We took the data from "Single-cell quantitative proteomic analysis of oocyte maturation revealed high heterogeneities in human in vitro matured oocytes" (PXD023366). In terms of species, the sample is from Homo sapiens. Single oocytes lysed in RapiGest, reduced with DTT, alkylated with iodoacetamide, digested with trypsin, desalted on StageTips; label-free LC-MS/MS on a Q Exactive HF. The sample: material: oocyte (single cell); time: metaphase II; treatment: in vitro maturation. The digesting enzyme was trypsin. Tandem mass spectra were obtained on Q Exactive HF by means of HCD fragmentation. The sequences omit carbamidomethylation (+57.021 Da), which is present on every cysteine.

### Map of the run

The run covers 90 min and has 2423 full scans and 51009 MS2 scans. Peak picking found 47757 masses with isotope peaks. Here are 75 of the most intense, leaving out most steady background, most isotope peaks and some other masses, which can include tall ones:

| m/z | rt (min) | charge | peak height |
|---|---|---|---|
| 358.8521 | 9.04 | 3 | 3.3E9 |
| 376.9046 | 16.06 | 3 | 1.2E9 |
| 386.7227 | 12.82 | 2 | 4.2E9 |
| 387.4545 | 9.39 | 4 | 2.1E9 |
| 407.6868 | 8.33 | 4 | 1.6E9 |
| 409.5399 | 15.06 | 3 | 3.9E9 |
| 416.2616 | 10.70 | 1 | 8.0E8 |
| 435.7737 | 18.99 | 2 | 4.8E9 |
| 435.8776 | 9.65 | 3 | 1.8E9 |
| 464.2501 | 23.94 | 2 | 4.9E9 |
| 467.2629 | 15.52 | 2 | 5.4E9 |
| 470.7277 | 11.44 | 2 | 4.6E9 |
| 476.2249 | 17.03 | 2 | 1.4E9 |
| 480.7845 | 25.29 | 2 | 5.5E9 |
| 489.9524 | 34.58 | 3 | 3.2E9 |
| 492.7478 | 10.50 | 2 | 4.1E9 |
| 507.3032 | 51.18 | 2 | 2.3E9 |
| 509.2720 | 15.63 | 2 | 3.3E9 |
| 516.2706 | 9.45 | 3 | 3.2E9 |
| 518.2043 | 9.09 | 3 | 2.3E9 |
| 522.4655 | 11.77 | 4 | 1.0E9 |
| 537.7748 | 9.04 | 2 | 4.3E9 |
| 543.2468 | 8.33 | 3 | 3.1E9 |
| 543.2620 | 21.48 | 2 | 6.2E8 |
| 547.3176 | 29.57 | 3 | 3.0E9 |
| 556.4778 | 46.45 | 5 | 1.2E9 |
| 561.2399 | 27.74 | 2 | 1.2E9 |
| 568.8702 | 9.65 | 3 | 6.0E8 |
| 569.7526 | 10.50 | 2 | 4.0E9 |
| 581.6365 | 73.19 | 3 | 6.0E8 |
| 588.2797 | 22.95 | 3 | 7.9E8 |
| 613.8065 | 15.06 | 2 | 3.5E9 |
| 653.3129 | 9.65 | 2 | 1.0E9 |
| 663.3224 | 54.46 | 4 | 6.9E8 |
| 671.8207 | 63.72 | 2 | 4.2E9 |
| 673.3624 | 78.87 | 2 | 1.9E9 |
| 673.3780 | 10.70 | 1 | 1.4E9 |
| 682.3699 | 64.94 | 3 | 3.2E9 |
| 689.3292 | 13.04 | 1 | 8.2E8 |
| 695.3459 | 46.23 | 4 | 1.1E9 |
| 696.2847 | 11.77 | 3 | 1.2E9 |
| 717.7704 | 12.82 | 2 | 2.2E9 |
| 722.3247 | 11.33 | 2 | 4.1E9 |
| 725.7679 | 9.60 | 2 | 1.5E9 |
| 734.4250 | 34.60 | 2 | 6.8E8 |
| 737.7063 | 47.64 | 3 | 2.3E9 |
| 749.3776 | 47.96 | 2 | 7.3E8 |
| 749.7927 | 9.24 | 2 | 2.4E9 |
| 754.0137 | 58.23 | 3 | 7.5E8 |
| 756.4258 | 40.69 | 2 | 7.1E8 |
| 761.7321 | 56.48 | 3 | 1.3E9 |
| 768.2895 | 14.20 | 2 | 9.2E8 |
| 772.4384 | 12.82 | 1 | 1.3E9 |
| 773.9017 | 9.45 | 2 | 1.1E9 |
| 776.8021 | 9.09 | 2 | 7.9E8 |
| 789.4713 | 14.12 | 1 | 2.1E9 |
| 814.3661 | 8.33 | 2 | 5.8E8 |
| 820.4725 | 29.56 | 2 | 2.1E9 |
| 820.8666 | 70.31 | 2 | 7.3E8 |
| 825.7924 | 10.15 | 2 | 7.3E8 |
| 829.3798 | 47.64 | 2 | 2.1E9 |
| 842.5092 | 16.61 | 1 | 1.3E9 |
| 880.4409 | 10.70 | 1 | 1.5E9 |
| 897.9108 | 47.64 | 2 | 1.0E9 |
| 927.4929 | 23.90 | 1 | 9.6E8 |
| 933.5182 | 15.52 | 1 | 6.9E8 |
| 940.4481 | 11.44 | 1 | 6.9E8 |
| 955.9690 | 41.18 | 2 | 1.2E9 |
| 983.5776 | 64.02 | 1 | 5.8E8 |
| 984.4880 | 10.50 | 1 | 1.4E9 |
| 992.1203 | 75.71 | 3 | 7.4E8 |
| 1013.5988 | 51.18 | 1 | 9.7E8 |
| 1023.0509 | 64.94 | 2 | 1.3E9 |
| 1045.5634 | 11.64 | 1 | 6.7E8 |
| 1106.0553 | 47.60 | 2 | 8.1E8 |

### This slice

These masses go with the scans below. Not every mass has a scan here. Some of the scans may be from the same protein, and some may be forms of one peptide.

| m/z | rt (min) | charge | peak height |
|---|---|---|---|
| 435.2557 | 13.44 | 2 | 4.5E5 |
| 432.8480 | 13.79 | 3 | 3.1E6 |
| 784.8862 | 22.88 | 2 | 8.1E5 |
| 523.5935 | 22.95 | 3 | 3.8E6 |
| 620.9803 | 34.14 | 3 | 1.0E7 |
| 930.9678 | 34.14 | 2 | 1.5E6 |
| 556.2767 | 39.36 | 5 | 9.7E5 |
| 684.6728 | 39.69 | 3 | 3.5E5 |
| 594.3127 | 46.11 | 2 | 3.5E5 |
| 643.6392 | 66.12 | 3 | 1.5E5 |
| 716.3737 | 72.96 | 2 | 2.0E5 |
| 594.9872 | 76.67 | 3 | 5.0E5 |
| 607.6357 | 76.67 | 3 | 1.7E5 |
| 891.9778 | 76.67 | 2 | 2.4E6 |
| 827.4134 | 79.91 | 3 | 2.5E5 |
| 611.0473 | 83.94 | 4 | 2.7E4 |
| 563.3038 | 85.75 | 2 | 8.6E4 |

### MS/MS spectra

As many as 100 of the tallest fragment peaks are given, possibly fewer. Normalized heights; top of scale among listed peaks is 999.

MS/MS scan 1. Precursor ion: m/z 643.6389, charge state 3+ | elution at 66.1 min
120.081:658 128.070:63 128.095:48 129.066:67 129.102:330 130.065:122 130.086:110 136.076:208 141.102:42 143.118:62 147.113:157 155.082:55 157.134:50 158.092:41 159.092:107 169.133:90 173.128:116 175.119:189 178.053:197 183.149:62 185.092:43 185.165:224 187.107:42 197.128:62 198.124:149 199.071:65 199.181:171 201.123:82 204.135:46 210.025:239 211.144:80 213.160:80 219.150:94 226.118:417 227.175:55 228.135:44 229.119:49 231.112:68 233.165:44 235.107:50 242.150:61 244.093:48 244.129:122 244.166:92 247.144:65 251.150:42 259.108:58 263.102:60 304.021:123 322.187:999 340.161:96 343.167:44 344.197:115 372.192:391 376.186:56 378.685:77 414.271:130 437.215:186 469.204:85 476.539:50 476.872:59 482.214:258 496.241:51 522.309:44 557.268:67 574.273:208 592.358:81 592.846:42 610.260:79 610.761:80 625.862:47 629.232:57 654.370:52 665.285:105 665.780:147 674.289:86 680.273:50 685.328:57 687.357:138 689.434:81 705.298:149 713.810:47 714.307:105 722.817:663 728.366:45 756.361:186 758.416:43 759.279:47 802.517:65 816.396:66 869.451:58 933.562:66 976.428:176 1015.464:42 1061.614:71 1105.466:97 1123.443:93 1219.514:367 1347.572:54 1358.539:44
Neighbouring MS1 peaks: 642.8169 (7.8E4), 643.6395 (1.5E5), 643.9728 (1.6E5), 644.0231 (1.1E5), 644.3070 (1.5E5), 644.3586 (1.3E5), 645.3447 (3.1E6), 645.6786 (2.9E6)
Peak labels:
- 120.08: F immonium
- 158.09: y1-NH3
- 175.12: y1
- 183.15: internal LP-CO
- 198.12: internal PQ-CO
- 199.18: internal LL-CO
- 211.14: internal LP
- 226.12: internal PQ
- 227.18: internal LL
- 231.11: a2
- 235.11: internal DF-CO
- 244.09: internal NE
- 251.15: internal LH
- 259.11: b2
- 263.10: internal DF
- 322.19: y2
- 340.16: internal PQN
- 344.20: a3
- 372.19: b3
- 437.22: y3
- 469.20: internal PQNE
- 574.27: y4
- 610.26: y9++
- 610.76: y9++ isotope
- 629.23: internal PQNEC
- 665.29: y10-H2O++
- 665.78: y10-NH3++
- 674.29: y10++
- 687.36: y5
- 713.81: y11-H2O++
- 714.31: y11-NH3++
- 722.82: y11++
- 816.40: y6
- 976.43: y7
- 1105.47: y8
- 1219.51: y9
- 1347.57: y10
Sequences that fit:
* [Gln->pyro-Glu]-QFLLPQNECELHDFR (99%)
Source protein: Growth/differentiation factor 9 (GDF9, O60383)

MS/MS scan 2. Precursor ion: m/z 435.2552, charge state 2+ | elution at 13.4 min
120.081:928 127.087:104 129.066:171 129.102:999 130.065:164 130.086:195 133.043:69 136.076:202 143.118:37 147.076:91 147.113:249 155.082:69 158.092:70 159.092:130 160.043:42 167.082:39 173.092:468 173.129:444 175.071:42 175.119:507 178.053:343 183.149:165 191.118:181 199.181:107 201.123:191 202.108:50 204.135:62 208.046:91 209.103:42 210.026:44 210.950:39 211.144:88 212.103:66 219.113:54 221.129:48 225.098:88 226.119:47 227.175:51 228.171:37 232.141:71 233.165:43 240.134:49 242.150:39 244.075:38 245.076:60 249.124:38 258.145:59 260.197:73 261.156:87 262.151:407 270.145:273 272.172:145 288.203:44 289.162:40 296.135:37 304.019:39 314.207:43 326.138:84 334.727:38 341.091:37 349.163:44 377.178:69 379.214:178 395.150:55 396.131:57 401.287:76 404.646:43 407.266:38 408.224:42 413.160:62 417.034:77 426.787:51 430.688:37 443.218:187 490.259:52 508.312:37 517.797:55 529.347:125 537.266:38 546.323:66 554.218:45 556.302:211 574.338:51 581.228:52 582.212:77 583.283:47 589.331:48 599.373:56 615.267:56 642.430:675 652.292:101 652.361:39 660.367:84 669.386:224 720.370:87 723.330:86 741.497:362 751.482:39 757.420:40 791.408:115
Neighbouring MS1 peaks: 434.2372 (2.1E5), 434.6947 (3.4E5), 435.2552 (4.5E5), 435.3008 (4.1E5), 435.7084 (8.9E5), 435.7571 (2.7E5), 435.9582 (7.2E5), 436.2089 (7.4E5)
Peak labels:
- 158.09: y1-NH3
- 173.13: a2
- 175.12: y1
- 201.12: b2
- 270.15: y4-NH3++
- 314.21: b3
- 443.22: y3
- 556.30: y4
- 652.36: y5-NH3
- 669.39: y5
Sequences that fit:
* SLLIMHR (85%)
Source protein: Amidophosphoribosyltransferase (PPAT, Q06203)

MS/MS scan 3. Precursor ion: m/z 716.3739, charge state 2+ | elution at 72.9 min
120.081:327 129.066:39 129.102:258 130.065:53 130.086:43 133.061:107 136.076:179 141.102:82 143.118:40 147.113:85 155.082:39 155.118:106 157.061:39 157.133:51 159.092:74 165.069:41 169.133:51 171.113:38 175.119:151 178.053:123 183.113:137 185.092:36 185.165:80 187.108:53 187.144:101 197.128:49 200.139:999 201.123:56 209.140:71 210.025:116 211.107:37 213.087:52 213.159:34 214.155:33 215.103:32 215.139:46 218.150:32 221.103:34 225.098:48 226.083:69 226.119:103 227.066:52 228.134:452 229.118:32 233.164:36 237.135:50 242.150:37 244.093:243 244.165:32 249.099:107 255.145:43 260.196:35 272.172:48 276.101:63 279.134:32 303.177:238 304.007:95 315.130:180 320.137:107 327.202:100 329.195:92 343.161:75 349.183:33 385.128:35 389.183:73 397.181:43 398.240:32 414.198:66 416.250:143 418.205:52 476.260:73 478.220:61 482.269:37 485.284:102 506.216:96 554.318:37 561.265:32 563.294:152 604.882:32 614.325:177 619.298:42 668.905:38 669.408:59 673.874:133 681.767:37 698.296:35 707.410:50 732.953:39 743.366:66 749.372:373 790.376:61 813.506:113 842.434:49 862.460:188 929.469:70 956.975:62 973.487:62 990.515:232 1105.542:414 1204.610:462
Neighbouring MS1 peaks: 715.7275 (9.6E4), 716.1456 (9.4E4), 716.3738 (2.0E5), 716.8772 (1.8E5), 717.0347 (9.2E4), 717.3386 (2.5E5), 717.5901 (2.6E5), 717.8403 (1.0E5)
Peak labels:
- 120.08: F immonium
- 155.08: internal GP
- 159.09: W immonium
- 175.12: y1
- 185.17: internal IV-CO
- 187.11: internal VD-CO
- 200.14: a2
- 211.11: b2-NH3
- 213.16: internal IV
- 214.16: internal QI-CO
- 215.10: internal VD
- 228.13: b2
- 242.15: internal QI
- 244.09: internal DQ
- 255.15: y2-NH3
- 272.17: y2
- 327.20: b3
- 329.20: y3
- 343.16: internal VDQ
- 389.18: internal SFGP
- 476.26: y4
- 563.29: y5
- 749.37: y6
- 862.46: y7
- 973.49: y8-NH3
- 990.52: y8
- 1105.54: y9
- 1204.61: y10
Sequences that fit:
* NIVDQIWSFGPR (99%)
Source protein: Elongation factor-like GTPase 1 (EFL1, Q7Z2Z2)

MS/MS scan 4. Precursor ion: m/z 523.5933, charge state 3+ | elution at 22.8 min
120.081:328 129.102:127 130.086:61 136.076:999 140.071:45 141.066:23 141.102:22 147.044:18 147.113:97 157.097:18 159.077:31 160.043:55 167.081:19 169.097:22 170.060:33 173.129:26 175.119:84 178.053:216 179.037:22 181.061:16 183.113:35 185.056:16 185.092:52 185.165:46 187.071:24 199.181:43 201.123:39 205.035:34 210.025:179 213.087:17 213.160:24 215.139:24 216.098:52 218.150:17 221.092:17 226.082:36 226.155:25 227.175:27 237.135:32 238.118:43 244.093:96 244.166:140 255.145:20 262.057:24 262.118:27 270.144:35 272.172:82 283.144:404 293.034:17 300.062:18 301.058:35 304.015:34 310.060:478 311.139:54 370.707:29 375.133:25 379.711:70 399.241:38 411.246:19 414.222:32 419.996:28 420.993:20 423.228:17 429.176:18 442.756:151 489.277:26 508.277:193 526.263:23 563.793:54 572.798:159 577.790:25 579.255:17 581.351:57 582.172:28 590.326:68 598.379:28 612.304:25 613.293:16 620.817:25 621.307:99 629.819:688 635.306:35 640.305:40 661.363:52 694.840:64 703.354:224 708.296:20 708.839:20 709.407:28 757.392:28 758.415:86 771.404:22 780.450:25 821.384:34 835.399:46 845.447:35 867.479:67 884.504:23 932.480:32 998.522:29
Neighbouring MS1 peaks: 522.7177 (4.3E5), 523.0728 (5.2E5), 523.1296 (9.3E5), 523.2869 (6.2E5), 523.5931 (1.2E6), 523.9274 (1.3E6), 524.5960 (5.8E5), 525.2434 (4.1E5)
Peak labels:
- 120.08: F immonium
- 136.08: Y immonium
- 141.07: internal SA-H2O
- 159.08: internal SA
- 175.12: y1
- 216.10: internal NE-CO
- 226.08: internal NE-H2O
- 244.09: internal NE
- 255.15: y2-NH3
- 262.12: internal FN
- 272.17: y2
- 283.14: a2
- 311.14: b2
- 375.13: internal NEM
- 399.24: y7++
- 411.25: y3-NH3
- 442.76: y8++
- 508.28: y9++
- 563.79: y10-H2O++
- 572.80: y10++
- 581.35: y5-NH3
- 598.38: y5
- 620.82: y11-H2O++
- 621.31: y11-NH3++
- 629.82: y11++
- 694.84: y12-NH3++
- 703.35: y12++
- 709.41: y6-NH3
- 780.45: y7-NH3
- 867.48: y8-NH3
- 884.50: y8
- 998.52: y9-NH3
Sequences that fit:
* YFNEMSAQGLRPR (99%)
Source protein: Coiled-coil domain-containing protein 6 (CCDC6, Q16204)
Probable second peptide in the scan: LSSPATLNSR/2 at m/z 523.29, with b2 201.12, y4 489.28, y5 590.33, y6 661.36, y7 758.42, y8 845.45, y9 932.48

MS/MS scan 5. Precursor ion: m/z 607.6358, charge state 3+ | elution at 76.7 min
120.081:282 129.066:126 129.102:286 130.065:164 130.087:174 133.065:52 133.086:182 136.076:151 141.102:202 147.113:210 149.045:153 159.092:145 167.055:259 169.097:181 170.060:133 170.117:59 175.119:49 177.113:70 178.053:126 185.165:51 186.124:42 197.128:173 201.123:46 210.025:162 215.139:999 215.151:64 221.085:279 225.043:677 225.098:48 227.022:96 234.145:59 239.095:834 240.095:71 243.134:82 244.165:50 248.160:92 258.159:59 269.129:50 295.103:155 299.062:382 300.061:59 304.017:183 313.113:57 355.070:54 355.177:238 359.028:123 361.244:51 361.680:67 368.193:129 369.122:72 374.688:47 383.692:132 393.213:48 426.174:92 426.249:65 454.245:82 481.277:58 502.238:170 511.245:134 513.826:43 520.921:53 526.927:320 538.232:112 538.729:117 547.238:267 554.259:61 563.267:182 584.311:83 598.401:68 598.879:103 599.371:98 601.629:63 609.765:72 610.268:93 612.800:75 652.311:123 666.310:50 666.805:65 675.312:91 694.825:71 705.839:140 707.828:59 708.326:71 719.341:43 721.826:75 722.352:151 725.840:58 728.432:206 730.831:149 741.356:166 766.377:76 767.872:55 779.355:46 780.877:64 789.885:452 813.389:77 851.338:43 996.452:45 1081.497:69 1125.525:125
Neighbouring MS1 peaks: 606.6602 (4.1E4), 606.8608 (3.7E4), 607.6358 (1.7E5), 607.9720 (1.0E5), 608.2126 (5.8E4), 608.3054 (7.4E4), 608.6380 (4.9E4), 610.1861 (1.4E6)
Peak labels:
- 120.08: F immonium
- 129.10: y1-H2O
- 130.09: y1-NH3
- 147.11: y1
- 159.09: W immonium
- 215.14: a2
- 243.13: b2
- 248.16: y2
- 355.18: internal PAW
- 361.24: y3
- 368.19: internal PAAQ
- 393.21: b4-H2O
- 454.25: internal PAWV
- 481.28: internal PAAQI
- 526.93: y14+++
- 554.26: y10-H2O++
- 563.27: y10++
- 601.63: p-H2O+++
- 612.80: y11++
- 705.84: y12++
- 728.43: y7
- 741.36: y13++
- 780.88: y14-H2O++
- 789.89: y14++
- 1125.53: y10
Sequences that fit:
* EIPAWVPFDPAAQITK and a calcium ion in place of two protons (+37.947 Da), position not fixed by the fragments (90%)
Source protein: Zinc-alpha-2-glycoprotein (AZGP1, P25311)

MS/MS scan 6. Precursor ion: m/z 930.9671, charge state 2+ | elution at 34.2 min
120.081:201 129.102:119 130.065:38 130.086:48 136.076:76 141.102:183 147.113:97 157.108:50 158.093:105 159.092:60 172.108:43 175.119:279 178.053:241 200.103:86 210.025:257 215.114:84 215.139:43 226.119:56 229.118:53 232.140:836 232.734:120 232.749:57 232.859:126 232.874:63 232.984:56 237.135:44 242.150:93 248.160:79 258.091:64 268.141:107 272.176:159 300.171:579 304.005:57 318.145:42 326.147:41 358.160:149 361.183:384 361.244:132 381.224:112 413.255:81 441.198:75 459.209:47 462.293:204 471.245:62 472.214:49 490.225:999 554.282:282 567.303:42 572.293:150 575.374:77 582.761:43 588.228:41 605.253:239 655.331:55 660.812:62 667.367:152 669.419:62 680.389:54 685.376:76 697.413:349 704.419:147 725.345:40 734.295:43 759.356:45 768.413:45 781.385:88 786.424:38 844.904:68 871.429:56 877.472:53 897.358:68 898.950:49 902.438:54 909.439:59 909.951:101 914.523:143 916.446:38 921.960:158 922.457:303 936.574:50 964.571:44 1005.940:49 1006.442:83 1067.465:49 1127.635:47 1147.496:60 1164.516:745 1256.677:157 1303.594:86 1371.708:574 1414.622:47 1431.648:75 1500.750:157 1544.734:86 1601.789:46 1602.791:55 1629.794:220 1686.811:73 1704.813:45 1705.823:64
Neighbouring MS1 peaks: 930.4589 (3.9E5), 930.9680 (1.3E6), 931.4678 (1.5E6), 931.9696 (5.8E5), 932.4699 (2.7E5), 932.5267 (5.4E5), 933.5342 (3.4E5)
Peak labels:
- 136.08: Y immonium
- 157.11: y1-H2O
- 158.09: y1-NH3
- 159.09: W immonium
- 175.12: y1
- 215.11: y2-NH3
- 232.14: y2
- 242.15: internal IQ
- 272.18: a2
- 300.17: b2
- 361.18: y3
- 413.26: b3
- 472.21: y4-H2O
- 490.23: y4
- 582.76: y10++
- 588.23: y5-NH3
- 605.25: y5
- 660.81: y11++
- 669.42: a5
- 680.39: b5-NH3
- 697.41: b5
- 734.30: y6
- 781.39: y13++
- 897.36: y7
- 921.96: p-H2O++
- 922.46: p-NH3++
- 936.57: a8
- 964.57: b8
- 1067.47: y9
- 1127.64: b9
- 1147.50: y10-NH3
- 1164.52: y10
- 1256.68: b10
- 1303.59: y11-NH3
- 1371.71: b11
- 1431.65: y12-NH3
- 1500.75: b12
- 1544.73: y13-NH3
- 1601.79: a13
- 1602.79: a13 isotope
- 1629.79: b13
- 1686.81: b14
Sequences that fit:
* LWIQRPGIYEDEEGR (99%)
Source protein: T-cell leukemia/lymphoma protein 1B (TCL1B, O95988)

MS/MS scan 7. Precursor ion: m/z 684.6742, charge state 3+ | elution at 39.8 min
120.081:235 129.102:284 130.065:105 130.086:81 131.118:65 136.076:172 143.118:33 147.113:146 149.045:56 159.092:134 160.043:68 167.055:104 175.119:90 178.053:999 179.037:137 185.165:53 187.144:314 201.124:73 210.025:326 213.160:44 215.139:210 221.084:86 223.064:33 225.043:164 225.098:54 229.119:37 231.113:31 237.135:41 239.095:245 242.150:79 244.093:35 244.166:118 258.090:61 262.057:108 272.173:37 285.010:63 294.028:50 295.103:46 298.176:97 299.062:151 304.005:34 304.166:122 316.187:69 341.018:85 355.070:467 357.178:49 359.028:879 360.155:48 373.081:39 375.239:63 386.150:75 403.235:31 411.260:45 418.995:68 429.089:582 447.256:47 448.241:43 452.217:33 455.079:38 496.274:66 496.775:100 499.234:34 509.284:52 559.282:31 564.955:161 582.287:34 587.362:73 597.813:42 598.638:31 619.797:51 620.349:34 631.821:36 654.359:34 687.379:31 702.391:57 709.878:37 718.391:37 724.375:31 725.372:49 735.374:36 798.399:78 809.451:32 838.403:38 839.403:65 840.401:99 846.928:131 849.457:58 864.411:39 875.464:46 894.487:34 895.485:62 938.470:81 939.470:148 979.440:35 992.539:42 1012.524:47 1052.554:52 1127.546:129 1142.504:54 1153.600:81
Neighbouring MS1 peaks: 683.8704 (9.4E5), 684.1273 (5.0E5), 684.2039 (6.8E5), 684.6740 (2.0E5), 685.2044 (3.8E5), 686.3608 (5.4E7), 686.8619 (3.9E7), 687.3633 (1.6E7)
Peak labels:
- 120.08: F immonium
- 129.10: y1-H2O
- 130.09: y1-NH3
- 147.11: y1
- 231.11: a2
- 360.16: b3
- 448.24: y8++
- 564.96: y15+++
- 597.81: y11++
- 598.64: y16+++
- 654.36: y12++
- 687.38: y6
- 709.88: y13-NH3++
- 718.39: y13++
- 798.40: y14++
- 846.93: y15++
Sequences that fit:
* [Gln->pyro-Glu]-QFTPCQLLADHANSPNKK (90%)
Source protein: Trifunctional enzyme subunit alpha, mitochondrial (HADHA, P40939)

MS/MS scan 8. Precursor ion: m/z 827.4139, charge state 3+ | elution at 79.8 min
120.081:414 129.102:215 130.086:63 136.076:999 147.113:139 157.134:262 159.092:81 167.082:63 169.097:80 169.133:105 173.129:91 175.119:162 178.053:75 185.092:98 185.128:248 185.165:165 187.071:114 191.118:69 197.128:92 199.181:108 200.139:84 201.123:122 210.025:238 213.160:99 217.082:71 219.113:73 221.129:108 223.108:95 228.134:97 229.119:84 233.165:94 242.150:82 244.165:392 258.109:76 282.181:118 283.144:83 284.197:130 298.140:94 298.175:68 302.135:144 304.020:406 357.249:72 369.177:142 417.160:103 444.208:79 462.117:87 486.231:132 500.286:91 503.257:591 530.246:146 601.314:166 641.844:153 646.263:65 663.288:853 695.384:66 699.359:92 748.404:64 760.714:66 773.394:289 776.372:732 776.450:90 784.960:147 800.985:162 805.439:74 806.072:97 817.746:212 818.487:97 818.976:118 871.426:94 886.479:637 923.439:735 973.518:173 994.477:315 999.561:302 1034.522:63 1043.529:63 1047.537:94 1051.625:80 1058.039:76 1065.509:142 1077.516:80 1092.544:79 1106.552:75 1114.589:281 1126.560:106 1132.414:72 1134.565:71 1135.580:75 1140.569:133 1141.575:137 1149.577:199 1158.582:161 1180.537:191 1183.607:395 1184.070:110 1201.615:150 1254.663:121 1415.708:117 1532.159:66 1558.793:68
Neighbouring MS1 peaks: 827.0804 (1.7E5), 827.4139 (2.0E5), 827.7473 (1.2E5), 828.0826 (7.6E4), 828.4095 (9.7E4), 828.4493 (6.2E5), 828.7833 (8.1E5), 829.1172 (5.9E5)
Peak labels:
- 120.08: F immonium
- 175.12: y1
- 187.07: internal DA
- 191.12: internal AF-CO
- 201.12: a2
- 219.11: internal AF
- 229.12: b2
- 258.11: internal DAA
- 284.20: internal GII
- 302.14: internal DSV
- 369.18: b4
- 417.16: internal DSVD
- 486.23: y5-NH3
- 500.29: b10++
- 503.26: y5
- 601.31: b12++
- 641.84: b13-H2O++
- 646.26: y6-NH3
- 663.29: y6
- 699.36: b14-H2O++
- 773.39: b8
- 776.37: y7
- 886.48: b9
- 923.44: y8
- 994.48: y9
- 999.56: b10
- 1065.51: y10
- 1114.59: b11
- 1126.56: y22++
- 1180.54: y11
- 1183.61: b12-H2O
- 1201.62: b12
- 1415.71: b14
Sequences that fit:
* EVGT[Dehydrated]PHGIILDSVDAAFICPGSSR (50%)
* EVGTPHGIILD[Dehydrated]SVDAAFICPGSSR (10%)
Source protein: Hemopexin (HPX, P02790), if the peptide is right

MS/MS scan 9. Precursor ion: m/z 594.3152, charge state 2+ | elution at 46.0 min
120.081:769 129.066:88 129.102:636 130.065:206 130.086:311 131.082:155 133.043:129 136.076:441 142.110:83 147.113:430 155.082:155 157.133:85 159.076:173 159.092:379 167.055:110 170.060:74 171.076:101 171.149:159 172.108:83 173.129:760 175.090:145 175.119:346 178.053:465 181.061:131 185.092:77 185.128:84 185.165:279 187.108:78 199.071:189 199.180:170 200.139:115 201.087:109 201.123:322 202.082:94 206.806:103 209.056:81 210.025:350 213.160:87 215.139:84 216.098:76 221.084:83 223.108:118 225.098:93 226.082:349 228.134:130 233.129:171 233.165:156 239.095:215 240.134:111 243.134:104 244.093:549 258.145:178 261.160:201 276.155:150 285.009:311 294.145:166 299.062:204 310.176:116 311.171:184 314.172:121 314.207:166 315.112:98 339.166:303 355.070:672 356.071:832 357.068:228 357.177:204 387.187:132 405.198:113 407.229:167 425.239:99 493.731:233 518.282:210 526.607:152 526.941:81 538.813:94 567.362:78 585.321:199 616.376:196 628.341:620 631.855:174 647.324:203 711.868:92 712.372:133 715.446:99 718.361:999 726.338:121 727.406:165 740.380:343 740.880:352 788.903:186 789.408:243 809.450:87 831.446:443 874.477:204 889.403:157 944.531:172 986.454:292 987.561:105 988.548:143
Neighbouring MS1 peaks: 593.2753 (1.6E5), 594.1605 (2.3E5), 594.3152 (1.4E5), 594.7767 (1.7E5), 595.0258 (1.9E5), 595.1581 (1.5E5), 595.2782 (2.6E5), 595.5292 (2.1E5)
Peak labels:
- 129.10: y1-H2O
- 130.09: y1-NH3
- 147.11: y1
- 216.10: a2
- 226.08: b2-H2O
- 244.09: b2
- 258.15: y2-H2O
- 276.16: y2
- 314.17: internal IAE
- 339.17: b3-H2O
- 357.18: b3
- 387.19: y3-H2O
- 405.20: y3
- 518.28: y4
- 647.32: y5
- 718.36: y6
- 831.45: y7
- 944.53: y8
Sequences that fit:
* ENLIAELEEK (99%)
Source protein: Sin3 histone deacetylase corepressor complex component SDS3 (SUDS3, Q9H7L9)

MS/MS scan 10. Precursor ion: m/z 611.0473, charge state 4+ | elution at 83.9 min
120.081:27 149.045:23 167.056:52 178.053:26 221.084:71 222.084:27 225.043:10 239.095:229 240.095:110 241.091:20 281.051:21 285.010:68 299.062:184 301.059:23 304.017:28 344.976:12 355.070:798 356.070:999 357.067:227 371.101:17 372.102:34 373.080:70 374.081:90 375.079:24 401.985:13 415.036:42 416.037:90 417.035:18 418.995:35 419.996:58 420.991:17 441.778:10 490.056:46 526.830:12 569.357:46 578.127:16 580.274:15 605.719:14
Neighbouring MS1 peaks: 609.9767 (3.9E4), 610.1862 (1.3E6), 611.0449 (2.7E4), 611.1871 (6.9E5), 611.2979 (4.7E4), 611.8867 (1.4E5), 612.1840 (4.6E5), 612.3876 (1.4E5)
Peak labels: no assignments
Sequences that fit: no reliable match

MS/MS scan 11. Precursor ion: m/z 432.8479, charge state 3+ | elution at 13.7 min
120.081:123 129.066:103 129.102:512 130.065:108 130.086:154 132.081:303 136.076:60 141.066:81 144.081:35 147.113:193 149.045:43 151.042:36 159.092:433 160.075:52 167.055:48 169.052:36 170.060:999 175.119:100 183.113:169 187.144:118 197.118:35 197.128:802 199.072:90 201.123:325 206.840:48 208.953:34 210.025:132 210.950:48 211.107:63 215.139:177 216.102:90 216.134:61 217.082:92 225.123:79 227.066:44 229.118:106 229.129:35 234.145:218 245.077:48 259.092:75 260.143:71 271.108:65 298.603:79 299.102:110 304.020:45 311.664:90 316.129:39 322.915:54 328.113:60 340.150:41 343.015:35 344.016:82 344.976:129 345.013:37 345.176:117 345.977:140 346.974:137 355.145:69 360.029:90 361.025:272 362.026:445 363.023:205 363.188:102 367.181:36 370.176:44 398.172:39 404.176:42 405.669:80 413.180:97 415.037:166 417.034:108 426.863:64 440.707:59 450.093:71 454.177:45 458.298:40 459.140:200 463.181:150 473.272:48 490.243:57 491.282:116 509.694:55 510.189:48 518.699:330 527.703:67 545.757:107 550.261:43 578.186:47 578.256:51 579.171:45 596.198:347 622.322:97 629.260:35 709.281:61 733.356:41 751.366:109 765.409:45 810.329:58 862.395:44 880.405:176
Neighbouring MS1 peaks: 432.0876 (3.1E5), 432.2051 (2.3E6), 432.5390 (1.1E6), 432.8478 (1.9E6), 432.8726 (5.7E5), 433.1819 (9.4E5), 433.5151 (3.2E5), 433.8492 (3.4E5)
Peak labels: no assignments
Sequences that fit: no reliable match

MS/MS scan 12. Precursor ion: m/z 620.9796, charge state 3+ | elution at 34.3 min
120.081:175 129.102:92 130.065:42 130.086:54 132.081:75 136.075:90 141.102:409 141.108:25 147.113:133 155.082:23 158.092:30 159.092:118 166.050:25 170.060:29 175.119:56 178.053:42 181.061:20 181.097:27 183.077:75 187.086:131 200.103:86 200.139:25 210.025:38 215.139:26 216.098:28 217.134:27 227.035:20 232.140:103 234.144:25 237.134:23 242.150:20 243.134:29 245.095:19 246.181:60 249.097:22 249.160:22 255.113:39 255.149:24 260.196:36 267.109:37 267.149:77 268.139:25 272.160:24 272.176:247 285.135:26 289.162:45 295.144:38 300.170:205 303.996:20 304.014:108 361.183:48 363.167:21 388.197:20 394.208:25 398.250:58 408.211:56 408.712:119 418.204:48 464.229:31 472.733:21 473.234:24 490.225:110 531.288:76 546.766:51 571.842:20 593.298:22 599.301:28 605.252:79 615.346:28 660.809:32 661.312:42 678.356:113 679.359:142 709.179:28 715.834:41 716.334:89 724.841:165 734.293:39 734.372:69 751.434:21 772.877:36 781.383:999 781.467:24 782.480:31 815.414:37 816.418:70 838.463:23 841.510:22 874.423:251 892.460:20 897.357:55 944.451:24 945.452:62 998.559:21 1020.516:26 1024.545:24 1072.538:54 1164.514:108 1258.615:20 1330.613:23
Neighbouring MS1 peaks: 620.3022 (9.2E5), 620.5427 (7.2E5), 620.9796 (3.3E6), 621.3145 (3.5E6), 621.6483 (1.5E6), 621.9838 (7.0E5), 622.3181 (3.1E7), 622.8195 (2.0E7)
Same neutral mass as scan 6, at another charge and at about the same time. The peaks in common include scan 6's y3, y4, y5, y6, y7, y10, y11++ and y13++.
Peak labels:
- 136.08: Y immonium
- 155.08: internal PG
- 158.09: y1-NH3
- 159.09: W immonium
- 175.12: y1
- 181.10: y3++
- 232.14: y2
- 242.15: internal IQ
- 272.18: a2
- 300.17: b2
- 361.18: y3
- 398.25: internal IQR
- 490.23: y4
- 605.25: y5
- 660.81: y11++
- 661.31: y11++ isotope
- 715.83: y12-H2O++
- 716.33: y12-NH3++
- 724.84: y12++
- 734.29: y6
- 772.88: y13-NH3++
- 781.38: y13++
- 874.42: y14++
- 897.36: y7
- 1164.51: y10
Sequences that fit:
* LWIQRPGIYEDEEGR (99%)
Source protein: T-cell leukemia/lymphoma protein 1B (TCL1B, O95988)

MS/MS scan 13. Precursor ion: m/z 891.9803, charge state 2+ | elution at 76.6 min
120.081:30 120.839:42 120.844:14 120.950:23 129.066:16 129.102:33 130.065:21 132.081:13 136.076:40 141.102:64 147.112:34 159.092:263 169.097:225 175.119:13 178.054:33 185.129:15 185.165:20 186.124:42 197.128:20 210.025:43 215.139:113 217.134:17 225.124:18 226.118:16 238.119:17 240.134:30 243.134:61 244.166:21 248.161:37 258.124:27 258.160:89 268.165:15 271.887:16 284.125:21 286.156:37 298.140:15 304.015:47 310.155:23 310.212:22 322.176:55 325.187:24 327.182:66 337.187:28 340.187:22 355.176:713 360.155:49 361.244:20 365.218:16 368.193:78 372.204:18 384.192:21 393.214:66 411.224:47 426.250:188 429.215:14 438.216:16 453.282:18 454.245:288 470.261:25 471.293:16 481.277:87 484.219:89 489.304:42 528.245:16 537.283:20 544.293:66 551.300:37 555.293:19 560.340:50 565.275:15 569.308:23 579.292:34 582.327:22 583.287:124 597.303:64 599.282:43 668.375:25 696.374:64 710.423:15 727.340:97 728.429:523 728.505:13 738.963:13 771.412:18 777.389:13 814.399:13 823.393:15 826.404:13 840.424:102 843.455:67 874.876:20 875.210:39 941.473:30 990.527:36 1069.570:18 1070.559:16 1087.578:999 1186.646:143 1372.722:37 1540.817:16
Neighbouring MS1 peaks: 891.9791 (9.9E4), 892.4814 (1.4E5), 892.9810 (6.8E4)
Against scan 5, this peptide measures about 37.94 Da lighter. Shared peaks include scan 5's b2, y1, y2, y3 and y7. Moved by the same mass, divided by the ion's charge: scan 5's y10 to 1087.58, y10++ to 544.29.
Peak labels:
- 120.08: F immonium
- 129.10: y1-H2O
- 141.10: internal PA-CO
- 147.11: y1
- 159.09: W immonium
- 169.10: internal PA
- 197.13: internal VP
- 215.14: a2
- 225.12: b2-H2O
- 240.13: internal PAA
- 243.13: b2
- 248.16: y2
- 258.12: internal AW
- 258.16: internal WV-CO
- 284.13: internal DPA
- 286.16: internal WV
- 322.18: b3-H2O
- 340.19: b3
- 355.18: internal PAW
- 360.16: internal PFD
- 361.24: y3
- 368.19: internal PAAQ
- 393.21: b4-H2O
- 411.22: b4
- 454.25: internal PAWV
- 471.29: y4-H2O
- 481.28: internal PAAQI
- 489.30: y4
- 528.25: internal PFDPA
- 544.29: y10++
- 551.30: internal PAWVP
- 560.34: y5
- 569.31: a5
- 579.29: b5-H2O
- 582.33: internal PAAQIT
- 597.30: b5
- 599.28: internal PFDPAA
- 668.38: a6
- 696.37: b6
- 710.42: y7-H2O
- 728.43: y7
- 843.46: y8
- 990.53: y9
- 1069.57: y10-H2O
- 1070.56: y10-NH3
- 1087.58: y10
- 1186.65: y11
- 1372.72: y12
- 1540.82: y14
Sequences that fit:
* EIPAWVPFDPAAQITK (99%)
Source protein: Zinc-alpha-2-glycoprotein (AZGP1, P25311)

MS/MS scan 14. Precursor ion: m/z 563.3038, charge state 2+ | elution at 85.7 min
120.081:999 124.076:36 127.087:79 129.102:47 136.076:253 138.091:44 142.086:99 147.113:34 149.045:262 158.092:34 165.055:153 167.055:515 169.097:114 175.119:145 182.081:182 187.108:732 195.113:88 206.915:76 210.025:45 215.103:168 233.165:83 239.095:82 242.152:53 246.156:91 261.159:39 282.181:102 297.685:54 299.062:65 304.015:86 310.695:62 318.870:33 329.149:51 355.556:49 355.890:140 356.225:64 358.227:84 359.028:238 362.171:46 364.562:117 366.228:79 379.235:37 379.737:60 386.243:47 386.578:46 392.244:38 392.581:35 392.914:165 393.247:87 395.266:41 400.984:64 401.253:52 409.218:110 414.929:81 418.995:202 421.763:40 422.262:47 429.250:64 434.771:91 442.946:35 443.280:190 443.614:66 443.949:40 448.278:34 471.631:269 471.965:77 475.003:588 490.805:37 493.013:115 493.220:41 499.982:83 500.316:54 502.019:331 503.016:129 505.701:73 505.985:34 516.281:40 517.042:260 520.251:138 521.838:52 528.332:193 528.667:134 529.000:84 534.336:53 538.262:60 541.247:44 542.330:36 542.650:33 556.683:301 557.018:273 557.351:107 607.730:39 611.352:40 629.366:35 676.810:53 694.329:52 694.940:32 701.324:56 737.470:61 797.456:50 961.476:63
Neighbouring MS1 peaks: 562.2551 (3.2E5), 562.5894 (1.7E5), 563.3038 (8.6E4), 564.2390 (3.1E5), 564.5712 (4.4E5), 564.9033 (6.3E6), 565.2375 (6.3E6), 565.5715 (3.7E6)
Peak labels:
- 120.08: F immonium
- 136.08: Y immonium
- 182.08: y1
- 282.18: b3
- 329.15: y2
- 395.27: b4
- 542.33: b5
- 611.35: b6-H2O
- 629.37: b6
- 797.46: b8
Sequences that fit:
* IPAIFSPAFY (80%)
Source protein: TNF receptor-associated factor 2 (TRAF2, Q12933), if the peptide is right

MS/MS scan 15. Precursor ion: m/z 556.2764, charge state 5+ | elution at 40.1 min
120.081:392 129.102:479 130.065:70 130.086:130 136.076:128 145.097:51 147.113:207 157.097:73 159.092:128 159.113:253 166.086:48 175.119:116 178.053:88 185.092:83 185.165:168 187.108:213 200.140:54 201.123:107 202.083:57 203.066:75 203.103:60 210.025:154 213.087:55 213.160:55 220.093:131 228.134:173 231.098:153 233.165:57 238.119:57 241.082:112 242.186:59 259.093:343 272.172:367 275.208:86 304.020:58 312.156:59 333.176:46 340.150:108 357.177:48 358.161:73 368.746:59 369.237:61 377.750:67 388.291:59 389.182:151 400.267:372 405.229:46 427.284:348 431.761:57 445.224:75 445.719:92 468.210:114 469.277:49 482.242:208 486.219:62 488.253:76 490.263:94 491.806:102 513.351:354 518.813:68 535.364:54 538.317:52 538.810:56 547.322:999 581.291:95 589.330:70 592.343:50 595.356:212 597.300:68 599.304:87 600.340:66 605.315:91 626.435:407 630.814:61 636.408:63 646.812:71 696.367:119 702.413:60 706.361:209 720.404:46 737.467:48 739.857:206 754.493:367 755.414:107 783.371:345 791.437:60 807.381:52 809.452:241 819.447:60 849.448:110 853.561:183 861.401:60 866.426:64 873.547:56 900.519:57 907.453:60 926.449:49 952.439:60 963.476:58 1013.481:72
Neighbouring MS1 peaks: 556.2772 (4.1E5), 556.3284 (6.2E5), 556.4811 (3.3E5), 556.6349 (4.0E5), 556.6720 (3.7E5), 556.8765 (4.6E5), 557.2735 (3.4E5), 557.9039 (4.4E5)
Peak labels: no assignments
Sequences that fit: no peptide assigned

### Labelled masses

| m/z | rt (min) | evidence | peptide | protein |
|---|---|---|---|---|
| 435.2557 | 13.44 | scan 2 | SLLIMHR | PPAT |
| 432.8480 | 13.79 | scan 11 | unknown | - |
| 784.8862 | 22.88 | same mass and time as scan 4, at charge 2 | YFNEMSAQGLRPR | CCDC6 |
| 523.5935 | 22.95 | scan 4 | YFNEMSAQGLRPR | CCDC6 |
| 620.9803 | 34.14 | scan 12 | LWIQRPGIYEDEEGR | TCL1B |
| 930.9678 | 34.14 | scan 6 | LWIQRPGIYEDEEGR | TCL1B |
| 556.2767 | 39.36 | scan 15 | unknown | - |
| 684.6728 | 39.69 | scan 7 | [Gln->pyro-Glu]-QFTPCQLLADHANSPNKK | HADHA |
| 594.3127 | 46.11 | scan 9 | ENLIAELEEK | SUDS3 |
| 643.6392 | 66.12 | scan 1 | [Gln->pyro-Glu]-QFLLPQNECELHDFR | GDF9 |
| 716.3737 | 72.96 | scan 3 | NIVDQIWSFGPR | EFL1 |
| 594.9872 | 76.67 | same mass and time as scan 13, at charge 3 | EIPAWVPFDPAAQITK | AZGP1 |
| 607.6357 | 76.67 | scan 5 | EIPAWVPFDPAAQITK and a calcium ion in place of two protons (+37.947 Da), position not fixed by the fragments | AZGP1 |
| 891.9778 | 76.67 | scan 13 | EIPAWVPFDPAAQITK | AZGP1 |
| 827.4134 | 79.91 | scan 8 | EVGT[Dehydrated]PHGIILDSVDAAFICPGSSR (uncertain) | HPX, if the peptide is right |
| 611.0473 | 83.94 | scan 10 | unknown | - |
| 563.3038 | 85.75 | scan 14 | IPAIFSPAFY (uncertain) | TRAF2, if the peptide is right |